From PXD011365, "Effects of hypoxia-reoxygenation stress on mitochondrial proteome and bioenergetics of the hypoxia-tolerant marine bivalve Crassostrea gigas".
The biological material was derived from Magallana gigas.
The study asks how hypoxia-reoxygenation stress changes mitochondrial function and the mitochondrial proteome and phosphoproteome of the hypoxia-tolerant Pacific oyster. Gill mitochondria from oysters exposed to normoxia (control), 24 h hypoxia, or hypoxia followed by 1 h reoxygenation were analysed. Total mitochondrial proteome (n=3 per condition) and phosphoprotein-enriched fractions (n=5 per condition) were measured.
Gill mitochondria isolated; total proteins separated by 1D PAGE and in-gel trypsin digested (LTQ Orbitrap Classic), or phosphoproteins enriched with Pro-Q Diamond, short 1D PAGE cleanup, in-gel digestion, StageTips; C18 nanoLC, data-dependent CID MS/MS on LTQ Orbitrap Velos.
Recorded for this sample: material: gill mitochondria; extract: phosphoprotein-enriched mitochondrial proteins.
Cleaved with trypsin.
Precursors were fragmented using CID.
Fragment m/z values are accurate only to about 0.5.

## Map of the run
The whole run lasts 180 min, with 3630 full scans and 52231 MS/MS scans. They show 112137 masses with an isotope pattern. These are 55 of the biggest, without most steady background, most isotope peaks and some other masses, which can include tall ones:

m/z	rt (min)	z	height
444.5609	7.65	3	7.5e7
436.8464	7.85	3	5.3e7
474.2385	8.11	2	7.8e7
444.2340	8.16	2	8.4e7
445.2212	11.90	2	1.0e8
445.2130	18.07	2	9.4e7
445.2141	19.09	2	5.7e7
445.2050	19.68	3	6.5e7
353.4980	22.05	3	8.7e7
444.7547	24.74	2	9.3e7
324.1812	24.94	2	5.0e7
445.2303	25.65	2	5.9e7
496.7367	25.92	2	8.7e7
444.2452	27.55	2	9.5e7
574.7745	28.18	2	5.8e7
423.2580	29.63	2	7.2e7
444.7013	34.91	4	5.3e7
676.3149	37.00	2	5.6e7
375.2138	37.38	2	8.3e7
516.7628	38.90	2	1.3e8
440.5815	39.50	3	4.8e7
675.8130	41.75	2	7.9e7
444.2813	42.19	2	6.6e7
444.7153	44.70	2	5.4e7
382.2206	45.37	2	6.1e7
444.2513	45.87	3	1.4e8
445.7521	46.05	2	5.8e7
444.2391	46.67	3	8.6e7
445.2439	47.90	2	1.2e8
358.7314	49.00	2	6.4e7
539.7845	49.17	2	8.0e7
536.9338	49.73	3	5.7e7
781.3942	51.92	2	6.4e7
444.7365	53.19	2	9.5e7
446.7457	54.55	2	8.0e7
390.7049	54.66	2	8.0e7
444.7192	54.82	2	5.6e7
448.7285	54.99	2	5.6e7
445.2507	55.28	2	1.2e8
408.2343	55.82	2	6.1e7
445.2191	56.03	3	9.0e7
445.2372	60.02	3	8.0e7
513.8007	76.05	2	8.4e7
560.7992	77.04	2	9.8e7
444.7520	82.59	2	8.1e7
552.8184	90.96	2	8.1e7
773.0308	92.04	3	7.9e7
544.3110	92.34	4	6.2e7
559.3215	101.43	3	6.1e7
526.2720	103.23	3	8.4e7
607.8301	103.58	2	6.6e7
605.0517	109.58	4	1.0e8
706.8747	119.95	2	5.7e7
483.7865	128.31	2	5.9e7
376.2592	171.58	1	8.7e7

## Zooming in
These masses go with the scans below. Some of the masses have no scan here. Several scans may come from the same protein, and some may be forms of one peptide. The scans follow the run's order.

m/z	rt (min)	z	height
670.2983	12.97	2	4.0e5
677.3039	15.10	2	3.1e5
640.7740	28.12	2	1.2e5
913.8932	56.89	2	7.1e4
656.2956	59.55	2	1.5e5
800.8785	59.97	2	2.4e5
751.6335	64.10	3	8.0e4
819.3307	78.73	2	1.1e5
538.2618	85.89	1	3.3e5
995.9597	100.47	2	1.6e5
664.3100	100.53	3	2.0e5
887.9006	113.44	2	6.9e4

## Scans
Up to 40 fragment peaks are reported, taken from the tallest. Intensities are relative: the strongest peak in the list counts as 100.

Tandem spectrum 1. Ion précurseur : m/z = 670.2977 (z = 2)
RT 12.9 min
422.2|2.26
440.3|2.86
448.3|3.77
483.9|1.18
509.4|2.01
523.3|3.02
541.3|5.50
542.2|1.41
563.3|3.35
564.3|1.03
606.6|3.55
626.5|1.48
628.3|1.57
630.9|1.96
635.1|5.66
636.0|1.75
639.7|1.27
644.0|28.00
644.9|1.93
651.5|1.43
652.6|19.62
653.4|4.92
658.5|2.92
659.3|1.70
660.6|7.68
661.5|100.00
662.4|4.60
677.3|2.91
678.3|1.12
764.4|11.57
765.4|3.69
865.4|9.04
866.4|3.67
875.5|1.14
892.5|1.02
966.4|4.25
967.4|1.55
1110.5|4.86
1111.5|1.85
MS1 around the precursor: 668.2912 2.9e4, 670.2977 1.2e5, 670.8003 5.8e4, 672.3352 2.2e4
Top hit: QTGSTTSNDC[Carbamidomethyl]IR
Assignment confidence: 99%
Alternatives: none
From: a variant or close relative of Fibropellin-1 (A0A8W8JHD7, Magallana gigas)
Annotation:
422.2|2.26 ?
440.3|2.86 ?
448.3|3.77 y3
483.9|1.18 ?
509.4|2.01 ?
523.3|3.02 ?
541.3|5.50 ?
542.2|1.41 ?
563.3|3.35 y4
564.3|1.03 y4 isotope
606.6|3.55 ?
626.5|1.48 ?
628.3|1.57 ?
630.9|1.96 ?
635.1|5.66 ?
636.0|1.75 ?
639.7|1.27 ?
644.0|28.00 ?
644.9|1.93 ?
651.5|1.43 ?
652.6|19.62 ?
653.4|4.92 ?
658.5|2.92 ?
659.3|1.70 ?
660.6|7.68 ?
661.5|100.00 parent-H2O²⁺
662.4|4.60 ?
677.3|2.91 y5
678.3|1.12 y5 isotope
764.4|11.57 y6
765.4|3.69 y6 isotope
865.4|9.04 y7
866.4|3.67 y7 isotope
875.5|1.14 ?
892.5|1.02 ?
966.4|4.25 y8
967.4|1.55 y8 isotope
1110.5|4.86 y10
1111.5|1.85 y10 isotope

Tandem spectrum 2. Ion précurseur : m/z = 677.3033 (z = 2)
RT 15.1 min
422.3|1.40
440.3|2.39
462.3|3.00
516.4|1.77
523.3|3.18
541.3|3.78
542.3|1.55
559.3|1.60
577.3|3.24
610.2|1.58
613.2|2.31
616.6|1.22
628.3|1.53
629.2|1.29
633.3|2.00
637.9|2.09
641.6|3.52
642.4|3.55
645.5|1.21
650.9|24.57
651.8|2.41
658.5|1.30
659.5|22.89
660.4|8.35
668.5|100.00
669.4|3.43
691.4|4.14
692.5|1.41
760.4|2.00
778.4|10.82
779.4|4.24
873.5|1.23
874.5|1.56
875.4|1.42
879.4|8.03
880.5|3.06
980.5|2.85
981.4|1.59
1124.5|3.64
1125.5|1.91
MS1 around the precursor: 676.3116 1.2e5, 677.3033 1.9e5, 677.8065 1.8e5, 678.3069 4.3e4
Relative to scan 1, this peptide measures about 14.01 Da heavier. Shifted by that mass: that scan's y3 to 462.3, y4 to 577.3, y5 to 691.4, y6 to 778.4, y7 to 879.4.
Top hit: QTGSTTSNDC[Propionamide]IR
Assignment confidence: 70%
Alternatives: another sequence or form 30%
From: a variant or close relative of Fibropellin-1 (A0A8W8JHD7, Magallana gigas), if the peptide is right
Annotation:
422.3|1.40 ?
440.3|2.39 y7²⁺
462.3|3.00 y3
516.4|1.77 ?
523.3|3.18 ?
541.3|3.78 ?
542.3|1.55 ?
559.3|1.60 ?
577.3|3.24 y4
610.2|1.58 ?
613.2|2.31 y11²⁺
616.6|1.22 ?
628.3|1.53 ?
629.2|1.29 ?
633.3|2.00 ?
637.9|2.09 ?
641.6|3.52 ?
642.4|3.55 ?
645.5|1.21 ?
650.9|24.57 ?
651.8|2.41 ?
658.5|1.30 ?
659.5|22.89 ?
660.4|8.35 ?
668.5|100.00 parent-H2O²⁺
669.4|3.43 ?
691.4|4.14 y5
692.5|1.41 y5 isotope
760.4|2.00 ?
778.4|10.82 y6
779.4|4.24 y6 isotope
873.5|1.23 ?
874.5|1.56 ?
875.4|1.42 ?
879.4|8.03 y7
880.5|3.06 y7 isotope
980.5|2.85 y8
981.4|1.59 y8 isotope
1124.5|3.64 y10
1125.5|1.91 y10 isotope

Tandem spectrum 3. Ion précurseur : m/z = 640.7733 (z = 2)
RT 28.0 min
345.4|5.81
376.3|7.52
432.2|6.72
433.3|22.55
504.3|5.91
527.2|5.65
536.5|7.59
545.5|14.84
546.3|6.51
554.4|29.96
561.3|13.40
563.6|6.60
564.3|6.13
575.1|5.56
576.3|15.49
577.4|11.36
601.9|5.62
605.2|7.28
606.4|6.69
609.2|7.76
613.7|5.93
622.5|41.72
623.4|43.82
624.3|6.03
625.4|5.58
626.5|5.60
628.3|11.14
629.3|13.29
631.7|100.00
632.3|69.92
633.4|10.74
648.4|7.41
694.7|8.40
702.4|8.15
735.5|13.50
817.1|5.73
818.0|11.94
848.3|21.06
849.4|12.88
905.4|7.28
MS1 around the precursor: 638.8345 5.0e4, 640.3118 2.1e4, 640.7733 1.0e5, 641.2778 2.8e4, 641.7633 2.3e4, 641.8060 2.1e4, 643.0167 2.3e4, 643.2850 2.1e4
Top hit: [Acetyl]-MEENSSGAGTQK
Assignment confidence: 99%
Alternatives: none
From: Putative sodium-coupled neutral amino acid transporter 11 (A0A8W8MGP3, Magallana gigas)
Annotation:
345.4|5.81 ?
376.3|7.52 y3
432.2|6.72 b3
433.3|22.55 y4
504.3|5.91 y5
527.2|5.65 ?
536.5|7.59 ?
545.5|14.84 y11-H2O²⁺
546.3|6.51 b4
554.4|29.96 y11²⁺
561.3|13.40 y6
563.6|6.60 ?
564.3|6.13 ?
575.1|5.56 ?
576.3|15.49 ?
577.4|11.36 ?
601.9|5.62 ?
605.2|7.28 a5
606.4|6.69 ?
609.2|7.76 ?
613.7|5.93 ?
622.5|41.72 ?
623.4|43.82 ?
624.3|6.03 ?
625.4|5.58 ?
626.5|5.60 ?
628.3|11.14 ?
629.3|13.29 ?
631.7|100.00 parent-H2O²⁺
632.3|69.92 ?
633.4|10.74 ?
648.4|7.41 y7
694.7|8.40 ?
702.4|8.15 b6-H2O
735.5|13.50 y8
817.1|5.73 ?
818.0|11.94 ?
848.3|21.06 b8
849.4|12.88 y9
905.4|7.28 b9

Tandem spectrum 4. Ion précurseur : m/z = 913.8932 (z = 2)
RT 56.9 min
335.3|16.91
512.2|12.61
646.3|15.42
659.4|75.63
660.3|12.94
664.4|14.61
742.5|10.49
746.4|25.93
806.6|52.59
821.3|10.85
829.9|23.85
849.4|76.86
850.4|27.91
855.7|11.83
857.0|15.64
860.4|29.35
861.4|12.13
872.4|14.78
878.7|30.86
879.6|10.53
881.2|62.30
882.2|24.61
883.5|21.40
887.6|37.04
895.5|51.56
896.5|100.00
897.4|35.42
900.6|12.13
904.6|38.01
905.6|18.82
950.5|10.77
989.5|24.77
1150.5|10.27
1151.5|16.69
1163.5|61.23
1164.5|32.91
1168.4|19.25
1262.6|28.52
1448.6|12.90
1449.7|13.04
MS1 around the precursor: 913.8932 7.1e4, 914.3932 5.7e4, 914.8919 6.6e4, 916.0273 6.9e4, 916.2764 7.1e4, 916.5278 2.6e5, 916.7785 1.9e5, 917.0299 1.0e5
Top hit: NTYGEVC[Propionamide]ENSPNIC[Carbamidomethyl]R
Assignment confidence: 90%
Alternatives: none
From: a variant or close relative of Fibropellin-1 (A0A8W8JHD7, Magallana gigas)
Annotation:
335.3|16.91 y2
512.2|12.61 ?
646.3|15.42 b6-H2O
659.4|75.63 y5
660.3|12.94 y5 isotope
664.4|14.61 b6
742.5|10.49 ?
746.4|25.93 y6
806.6|52.59 y13²⁺
821.3|10.85 b7-NH3
829.9|23.85 ?
849.4|76.86 ?
850.4|27.91 ?
855.7|11.83 ?
857.0|15.64 y14²⁺
860.4|29.35 y7
861.4|12.13 y7 isotope
872.4|14.78 ?
878.7|30.86 ?
879.6|10.53 ?
881.2|62.30 ?
882.2|24.61 ?
883.5|21.40 ?
887.6|37.04 ?
895.5|51.56 ?
896.5|100.00 ?
897.4|35.42 ?
900.6|12.13 ?
904.6|38.01 parent-H2O²⁺
905.6|18.82 ?
950.5|10.77 b8-NH3
989.5|24.77 y8
1150.5|10.27 b10-H2O
1151.5|16.69 b10-NH3
1163.5|61.23 y9
1164.5|32.91 y9 isotope
1168.4|19.25 b10
1262.6|28.52 y10
1448.6|12.90 y12
1449.7|13.04 y12 isotope

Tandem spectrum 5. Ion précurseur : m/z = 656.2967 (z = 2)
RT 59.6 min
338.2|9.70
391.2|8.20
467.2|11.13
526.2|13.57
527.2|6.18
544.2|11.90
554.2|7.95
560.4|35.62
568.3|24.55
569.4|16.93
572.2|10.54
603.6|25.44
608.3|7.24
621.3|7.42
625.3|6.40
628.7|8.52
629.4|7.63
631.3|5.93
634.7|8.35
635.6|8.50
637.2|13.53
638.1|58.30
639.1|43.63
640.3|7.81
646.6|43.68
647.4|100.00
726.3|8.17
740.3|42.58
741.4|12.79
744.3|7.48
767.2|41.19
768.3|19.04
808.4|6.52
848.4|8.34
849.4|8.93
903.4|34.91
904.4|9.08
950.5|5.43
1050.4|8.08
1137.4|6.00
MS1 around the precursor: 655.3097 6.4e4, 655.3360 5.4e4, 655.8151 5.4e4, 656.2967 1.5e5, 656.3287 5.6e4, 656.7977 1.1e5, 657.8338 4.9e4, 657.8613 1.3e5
Top hit: SSSFYTATEYR
Assignment confidence: 99%
Alternatives: none
From: Protein rolling stone (A0A8W8M006, Magallana gigas)
Annotation:
338.2|9.70 y2
391.2|8.20 b4-H2O
467.2|11.13 y3
526.2|13.57 y8²⁺
527.2|6.18 ?
544.2|11.90 a5
554.2|7.95 b5-H2O
560.4|35.62 y9-H2O²⁺
568.3|24.55 y4
569.4|16.93 ?
572.2|10.54 b5
603.6|25.44 ?
608.3|7.24 ?
621.3|7.42 y5-H2O
625.3|6.40 ?
628.7|8.52 ?
629.4|7.63 ?
631.3|5.93 ?
634.7|8.35 ?
635.6|8.50 ?
637.2|13.53 ?
638.1|58.30 ?
639.1|43.63 ?
640.3|7.81 ?
646.6|43.68 ?
647.4|100.00 parent-H2O²⁺
726.3|8.17 b7-H2O
740.3|42.58 y6
741.4|12.79 y6 isotope
744.3|7.48 b7
767.2|41.19 ?
768.3|19.04 ?
808.4|6.52 ?
848.4|8.34 ?
849.4|8.93 ?
903.4|34.91 y7
904.4|9.08 y7 isotope
950.5|5.43 ?
1050.4|8.08 y8
1137.4|6.00 ?

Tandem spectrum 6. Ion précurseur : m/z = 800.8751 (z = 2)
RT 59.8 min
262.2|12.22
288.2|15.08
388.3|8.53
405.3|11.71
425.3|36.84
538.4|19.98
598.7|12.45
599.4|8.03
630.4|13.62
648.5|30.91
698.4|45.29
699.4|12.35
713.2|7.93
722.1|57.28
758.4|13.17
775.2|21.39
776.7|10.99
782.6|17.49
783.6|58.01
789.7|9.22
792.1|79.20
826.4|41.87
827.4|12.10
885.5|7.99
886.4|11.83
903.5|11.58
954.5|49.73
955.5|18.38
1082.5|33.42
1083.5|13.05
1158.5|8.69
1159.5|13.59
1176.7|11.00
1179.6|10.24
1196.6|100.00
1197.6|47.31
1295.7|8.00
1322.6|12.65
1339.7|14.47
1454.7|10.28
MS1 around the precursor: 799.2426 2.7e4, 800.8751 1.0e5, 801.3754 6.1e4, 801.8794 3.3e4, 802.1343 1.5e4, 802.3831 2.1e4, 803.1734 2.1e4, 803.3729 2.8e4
Top hit: GTFVNQQQC[Carbamidomethyl]LYDK
Assignment confidence: 99%
Alternatives: none
From: a variant or close relative of Fibropellin-1 (A0A8W8JHD7, Magallana gigas)
Annotation:
262.2|12.22 y2
288.2|15.08 b3-H2O
388.3|8.53 ?
405.3|11.71 b4
425.3|36.84 y3
538.4|19.98 y4
598.7|12.45 y9²⁺
599.4|8.03 ?
630.4|13.62 b6-NH3
648.5|30.91 y10²⁺
698.4|45.29 y5
699.4|12.35 y5 isotope
713.2|7.93 ?
722.1|57.28 y11²⁺
758.4|13.17 b7-NH3
775.2|21.39 ?
776.7|10.99 ?
782.6|17.49 ?
783.6|58.01 ?
789.7|9.22 ?
792.1|79.20 parent-H2O²⁺
826.4|41.87 y6
827.4|12.10 y6 isotope
885.5|7.99 b8-H2O
886.4|11.83 b8-NH3
903.5|11.58 b8
954.5|49.73 y7
955.5|18.38 y7 isotope
1082.5|33.42 y8
1083.5|13.05 y8 isotope
1158.5|8.69 b10-H2O
1159.5|13.59 b10-NH3
1176.7|11.00 b10
1179.6|10.24 y9-NH3
1196.6|100.00 y9
1197.6|47.31 y9 isotope
1295.7|8.00 y10
1322.6|12.65 b11-NH3
1339.7|14.47 b11
1454.7|10.28 b12

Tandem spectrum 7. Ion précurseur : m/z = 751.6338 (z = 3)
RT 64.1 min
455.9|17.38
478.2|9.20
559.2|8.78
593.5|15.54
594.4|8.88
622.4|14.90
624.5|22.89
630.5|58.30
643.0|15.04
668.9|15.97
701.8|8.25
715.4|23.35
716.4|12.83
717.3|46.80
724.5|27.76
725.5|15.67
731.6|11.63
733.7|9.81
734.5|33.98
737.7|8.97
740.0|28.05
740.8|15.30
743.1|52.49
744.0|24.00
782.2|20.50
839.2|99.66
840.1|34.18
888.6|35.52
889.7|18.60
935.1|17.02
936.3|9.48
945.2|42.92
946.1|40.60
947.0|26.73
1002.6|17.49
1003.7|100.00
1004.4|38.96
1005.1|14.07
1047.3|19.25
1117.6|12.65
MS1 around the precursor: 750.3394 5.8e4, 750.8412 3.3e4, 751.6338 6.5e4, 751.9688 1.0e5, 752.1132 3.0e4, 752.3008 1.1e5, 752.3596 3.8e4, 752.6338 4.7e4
Top hit: C[Carbamidomethyl]SDDVNDYVC[Carbamidomethyl]DC[Carbamidomethyl]KPGYTGK
Assignment confidence: 99%
Alternatives: none
From: a variant or close relative of Fibropellin-1 (A0A8W8JHD7, Magallana gigas)
Annotation:
455.9|17.38 y8²⁺
478.2|9.20 b4
559.2|8.78 b5-H2O
593.5|15.54 y10²⁺
594.4|8.88 ?
622.4|14.90 y6
624.5|22.89 ?
630.5|58.30 ?
643.0|15.04 y11²⁺
668.9|15.97 ?
701.8|8.25 ?
715.4|23.35 ?
716.4|12.83 ?
717.3|46.80 ?
724.5|27.76 y12²⁺
725.5|15.67 ?
731.6|11.63 ?
733.7|9.81 ?
734.5|33.98 ?
737.7|8.97 ?
740.0|28.05 ?
740.8|15.30 ?
743.1|52.49 ?
744.0|24.00 ?
782.2|20.50 y13²⁺
839.2|99.66 y14²⁺
840.1|34.18 ?
888.6|35.52 y15²⁺
889.7|18.60 ?
935.1|17.02 ?
936.3|9.48 ?
945.2|42.92 ?
946.1|40.60 ?
947.0|26.73 ?
1002.6|17.49 ?
1003.7|100.00 y17²⁺
1004.4|38.96 ?
1005.1|14.07 ?
1047.3|19.25 y18²⁺
1117.6|12.65 ?

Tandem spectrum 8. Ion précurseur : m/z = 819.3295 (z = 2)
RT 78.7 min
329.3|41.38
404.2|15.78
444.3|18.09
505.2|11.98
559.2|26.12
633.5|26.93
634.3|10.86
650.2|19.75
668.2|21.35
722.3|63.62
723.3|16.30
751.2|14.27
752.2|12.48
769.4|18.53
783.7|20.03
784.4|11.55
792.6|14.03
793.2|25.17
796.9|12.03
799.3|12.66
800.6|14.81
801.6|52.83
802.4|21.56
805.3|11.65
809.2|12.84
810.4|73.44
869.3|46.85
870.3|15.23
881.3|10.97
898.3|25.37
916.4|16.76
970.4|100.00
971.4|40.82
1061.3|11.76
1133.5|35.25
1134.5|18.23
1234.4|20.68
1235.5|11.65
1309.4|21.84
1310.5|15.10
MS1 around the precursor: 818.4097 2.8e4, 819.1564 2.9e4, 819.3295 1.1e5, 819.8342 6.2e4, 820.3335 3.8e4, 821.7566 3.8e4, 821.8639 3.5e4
Top hit: C[Carbamidomethyl]DQTYTFYDDPGR
Assignment confidence: 99%
Alternatives: none
From: a variant or close relative of Fibropellin-1 (A0A8W8JHD7, Magallana gigas)
Annotation:
329.3|41.38 y3
404.2|15.78 b3
444.3|18.09 y4
505.2|11.98 b4
559.2|26.12 y5
633.5|26.93 ?
634.3|10.86 ?
650.2|19.75 b5-H2O
668.2|21.35 b5
722.3|63.62 y6
723.3|16.30 y6 isotope
751.2|14.27 b6-H2O
752.2|12.48 ?
769.4|18.53 ?
783.7|20.03 ?
784.4|11.55 ?
792.6|14.03 ?
793.2|25.17 ?
796.9|12.03 ?
799.3|12.66 ?
800.6|14.81 ?
801.6|52.83 ?
802.4|21.56 ?
805.3|11.65 ?
809.2|12.84 ?
810.4|73.44 parent-H2O²⁺
869.3|46.85 y7
870.3|15.23 y7 isotope
881.3|10.97 ?
898.3|25.37 b7-H2O
916.4|16.76 b7
970.4|100.00 y8
971.4|40.82 y8 isotope
1061.3|11.76 b8-H2O
1133.5|35.25 y9
1134.5|18.23 y9 isotope
1234.4|20.68 y10
1235.5|11.65 y10 isotope
1309.4|21.84 b10
1310.5|15.10 b10 isotope

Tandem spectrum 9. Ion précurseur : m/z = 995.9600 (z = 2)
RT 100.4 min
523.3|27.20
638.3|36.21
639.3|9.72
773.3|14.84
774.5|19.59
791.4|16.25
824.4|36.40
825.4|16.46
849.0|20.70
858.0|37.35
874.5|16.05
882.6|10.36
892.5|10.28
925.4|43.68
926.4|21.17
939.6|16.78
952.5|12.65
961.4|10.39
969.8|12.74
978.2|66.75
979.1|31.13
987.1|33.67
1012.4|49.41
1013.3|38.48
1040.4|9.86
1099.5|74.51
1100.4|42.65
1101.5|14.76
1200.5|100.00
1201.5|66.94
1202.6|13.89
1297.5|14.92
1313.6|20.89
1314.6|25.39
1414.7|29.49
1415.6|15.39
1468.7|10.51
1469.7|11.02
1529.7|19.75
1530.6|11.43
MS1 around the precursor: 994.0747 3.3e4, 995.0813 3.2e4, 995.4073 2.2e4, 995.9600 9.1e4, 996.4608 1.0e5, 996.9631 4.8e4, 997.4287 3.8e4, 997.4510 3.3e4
Top hit: LYGQDTLTSSTWDNAYR
Assignment confidence: 99%
Alternatives: none
From: Fibropellin-1 (A0A8W8JHD7, Magallana gigas)
Annotation:
523.3|27.20 y4
638.3|36.21 y5
639.3|9.72 y5 isotope
773.3|14.84 b7-H2O
774.5|19.59 ?
791.4|16.25 b7
824.4|36.40 y6
825.4|16.46 y6 isotope
849.0|20.70 y15-H2O²⁺
858.0|37.35 y15²⁺
874.5|16.05 b8-H2O
882.6|10.36 ?
892.5|10.28 b8
925.4|43.68 y7
926.4|21.17 y7 isotope
939.6|16.78 y16²⁺
952.5|12.65 ?
961.4|10.39 b9-H2O
969.8|12.74 ?
978.2|66.75 ?
979.1|31.13 ?
987.1|33.67 parent-H2O²⁺
1012.4|49.41 y8
1013.3|38.48 y8 isotope
1040.4|9.86 ?
1099.5|74.51 y9
1100.4|42.65 y9 isotope
1101.5|14.76 ?
1200.5|100.00 y10
1201.5|66.94 y10 isotope
1202.6|13.89 ?
1297.5|14.92 ?
1313.6|20.89 y11
1314.6|25.39 ?
1414.7|29.49 y12
1415.6|15.39 y12 isotope
1468.7|10.51 b13
1469.7|11.02 b13 isotope
1529.7|19.75 y13
1530.6|11.43 y13 isotope

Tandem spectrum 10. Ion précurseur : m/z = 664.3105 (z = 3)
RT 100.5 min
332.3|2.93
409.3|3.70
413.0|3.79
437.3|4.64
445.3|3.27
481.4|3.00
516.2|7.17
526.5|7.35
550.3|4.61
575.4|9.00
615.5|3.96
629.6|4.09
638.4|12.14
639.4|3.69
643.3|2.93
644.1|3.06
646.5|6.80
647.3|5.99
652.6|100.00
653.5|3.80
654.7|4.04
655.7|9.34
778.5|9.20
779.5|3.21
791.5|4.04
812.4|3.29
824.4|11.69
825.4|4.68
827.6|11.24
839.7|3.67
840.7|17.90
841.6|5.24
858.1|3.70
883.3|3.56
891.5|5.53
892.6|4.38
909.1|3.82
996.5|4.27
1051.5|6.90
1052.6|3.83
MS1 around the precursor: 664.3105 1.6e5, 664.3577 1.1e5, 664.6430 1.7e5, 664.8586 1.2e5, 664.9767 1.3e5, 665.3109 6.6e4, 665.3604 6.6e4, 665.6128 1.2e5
The same neutral mass as scan 9, at another charge and at about the same time. The peaks in common include scan 9's b7, y5, y6 and y15²⁺.
Top hit: LYGQDTLTSSTWDNAYR
Assignment confidence: 90%
Alternatives: none
From: Fibropellin-1 (A0A8W8JHD7, Magallana gigas)
Annotation:
332.3|2.93 ?
409.3|3.70 y3
413.0|3.79 ?
437.3|4.64 ?
445.3|3.27 b4-NH3
481.4|3.00 ?
516.2|7.17 ?
526.5|7.35 ?
550.3|4.61 y9²⁺
575.4|9.00 b11-H2O²⁺
615.5|3.96 ?
629.6|4.09 ?
638.4|12.14 y5
639.4|3.69 y5 isotope
643.3|2.93 ?
644.1|3.06 ?
646.5|6.80 ?
647.3|5.99 ?
652.6|100.00 ?
653.5|3.80 ?
654.7|4.04 ?
655.7|9.34 ?
778.5|9.20 ?
779.5|3.21 ?
791.5|4.04 b7
812.4|3.29 ?
824.4|11.69 y6
825.4|4.68 y6 isotope
827.6|11.24 b15²⁺
839.7|3.67 ?
840.7|17.90 ?
841.6|5.24 ?
858.1|3.70 y15²⁺
883.3|3.56 ?
891.5|5.53 ?
892.6|4.38 ?
909.1|3.82 b16²⁺
996.5|4.27 ?
1051.5|6.90 ?
1052.6|3.83 ?

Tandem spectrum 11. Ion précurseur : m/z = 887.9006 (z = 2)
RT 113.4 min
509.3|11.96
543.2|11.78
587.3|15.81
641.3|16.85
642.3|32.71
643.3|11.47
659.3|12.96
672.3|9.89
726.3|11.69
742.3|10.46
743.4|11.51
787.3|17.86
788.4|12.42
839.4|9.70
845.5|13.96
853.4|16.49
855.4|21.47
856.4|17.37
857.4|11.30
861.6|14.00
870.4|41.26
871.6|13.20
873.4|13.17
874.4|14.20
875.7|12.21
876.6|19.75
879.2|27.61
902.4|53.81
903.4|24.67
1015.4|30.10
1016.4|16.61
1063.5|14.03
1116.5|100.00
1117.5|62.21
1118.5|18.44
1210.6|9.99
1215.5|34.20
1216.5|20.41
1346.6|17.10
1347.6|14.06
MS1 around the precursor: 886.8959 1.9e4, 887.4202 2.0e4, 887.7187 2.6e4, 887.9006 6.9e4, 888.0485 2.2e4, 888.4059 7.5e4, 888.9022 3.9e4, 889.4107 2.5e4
Top hit: GNGAEMVTIDDYFTNK
Assignment confidence: 99%
Alternatives: none
From: Fibropellin-1 (A0A8W8JHD7, Magallana gigas)
Annotation:
509.3|11.96 y4
543.2|11.78 b6-NH3
587.3|15.81 ?
641.3|16.85 b7-H2O
642.3|32.71 b7-NH3
643.3|11.47 b7-NH3 isotope
659.3|12.96 b7
672.3|9.89 y5
726.3|11.69 ?
742.3|10.46 b8-H2O
743.4|11.51 ?
787.3|17.86 y6
788.4|12.42 ?
839.4|9.70 ?
845.5|13.96 ?
853.4|16.49 ?
855.4|21.47 b9-H2O
856.4|17.37 ?
857.4|11.30 ?
861.6|14.00 ?
870.4|41.26 ?
871.6|13.20 ?
873.4|13.17 b9
874.4|14.20 ?
875.7|12.21 ?
876.6|19.75 ?
879.2|27.61 parent-H2O²⁺
902.4|53.81 y7
903.4|24.67 y7 isotope
1015.4|30.10 y8
1016.4|16.61 y8 isotope
1063.5|14.03 ?
1116.5|100.00 y9
1117.5|62.21 y9 isotope
1118.5|18.44 ?
1210.6|9.99 ?
1215.5|34.20 y10
1216.5|20.41 y10 isotope
1346.6|17.10 y11
1347.6|14.06 y11 isotope

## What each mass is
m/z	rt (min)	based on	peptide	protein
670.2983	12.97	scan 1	QTGSTTSNDC[Carbamidomethyl]IR	a variant or close relative of Fibropellin-1 (A0A8W8JHD7)
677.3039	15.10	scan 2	QTGSTTSNDC[Propionamide]IR (uncertain)	a variant or close relative of Fibropellin-1 (A0A8W8JHD7), if the peptide is right
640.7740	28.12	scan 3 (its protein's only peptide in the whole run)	[Acetyl]-MEENSSGAGTQK	Putative sodium-coupled neutral amino acid transporter 11 (A0A8W8MGP3) (rests on one peptide)
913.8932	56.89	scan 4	NTYGEVC[Propionamide]ENSPNIC[Carbamidomethyl]R	a variant or close relative of Fibropellin-1 (A0A8W8JHD7)
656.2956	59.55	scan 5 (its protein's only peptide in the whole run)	SSSFYTATEYR	Protein rolling stone (A0A8W8M006) (rests on one peptide)
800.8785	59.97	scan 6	GTFVNQQQC[Carbamidomethyl]LYDK	a variant or close relative of Fibropellin-1 (A0A8W8JHD7)
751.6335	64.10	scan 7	C[Carbamidomethyl]SDDVNDYVC[Carbamidomethyl]DC[Carbamidomethyl]KPGYTGK	a variant or close relative of Fibropellin-1 (A0A8W8JHD7)
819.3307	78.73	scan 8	C[Carbamidomethyl]DQTYTFYDDPGR	a variant or close relative of Fibropellin-1 (A0A8W8JHD7)
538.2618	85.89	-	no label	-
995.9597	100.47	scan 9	LYGQDTLTSSTWDNAYR	Fibropellin-1 (A0A8W8JHD7)
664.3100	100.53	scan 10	LYGQDTLTSSTWDNAYR	Fibropellin-1 (A0A8W8JHD7)
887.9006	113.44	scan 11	GNGAEMVTIDDYFTNK	Fibropellin-1 (A0A8W8JHD7)

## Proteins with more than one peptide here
- Scans 1, 4, 6, 7, 8, 9, 10 and 11: 7 peptides of Fibropellin-1 (A0A8W8JHD7, Magallana gigas) or of its close relatives. Scan 2 may belong here too.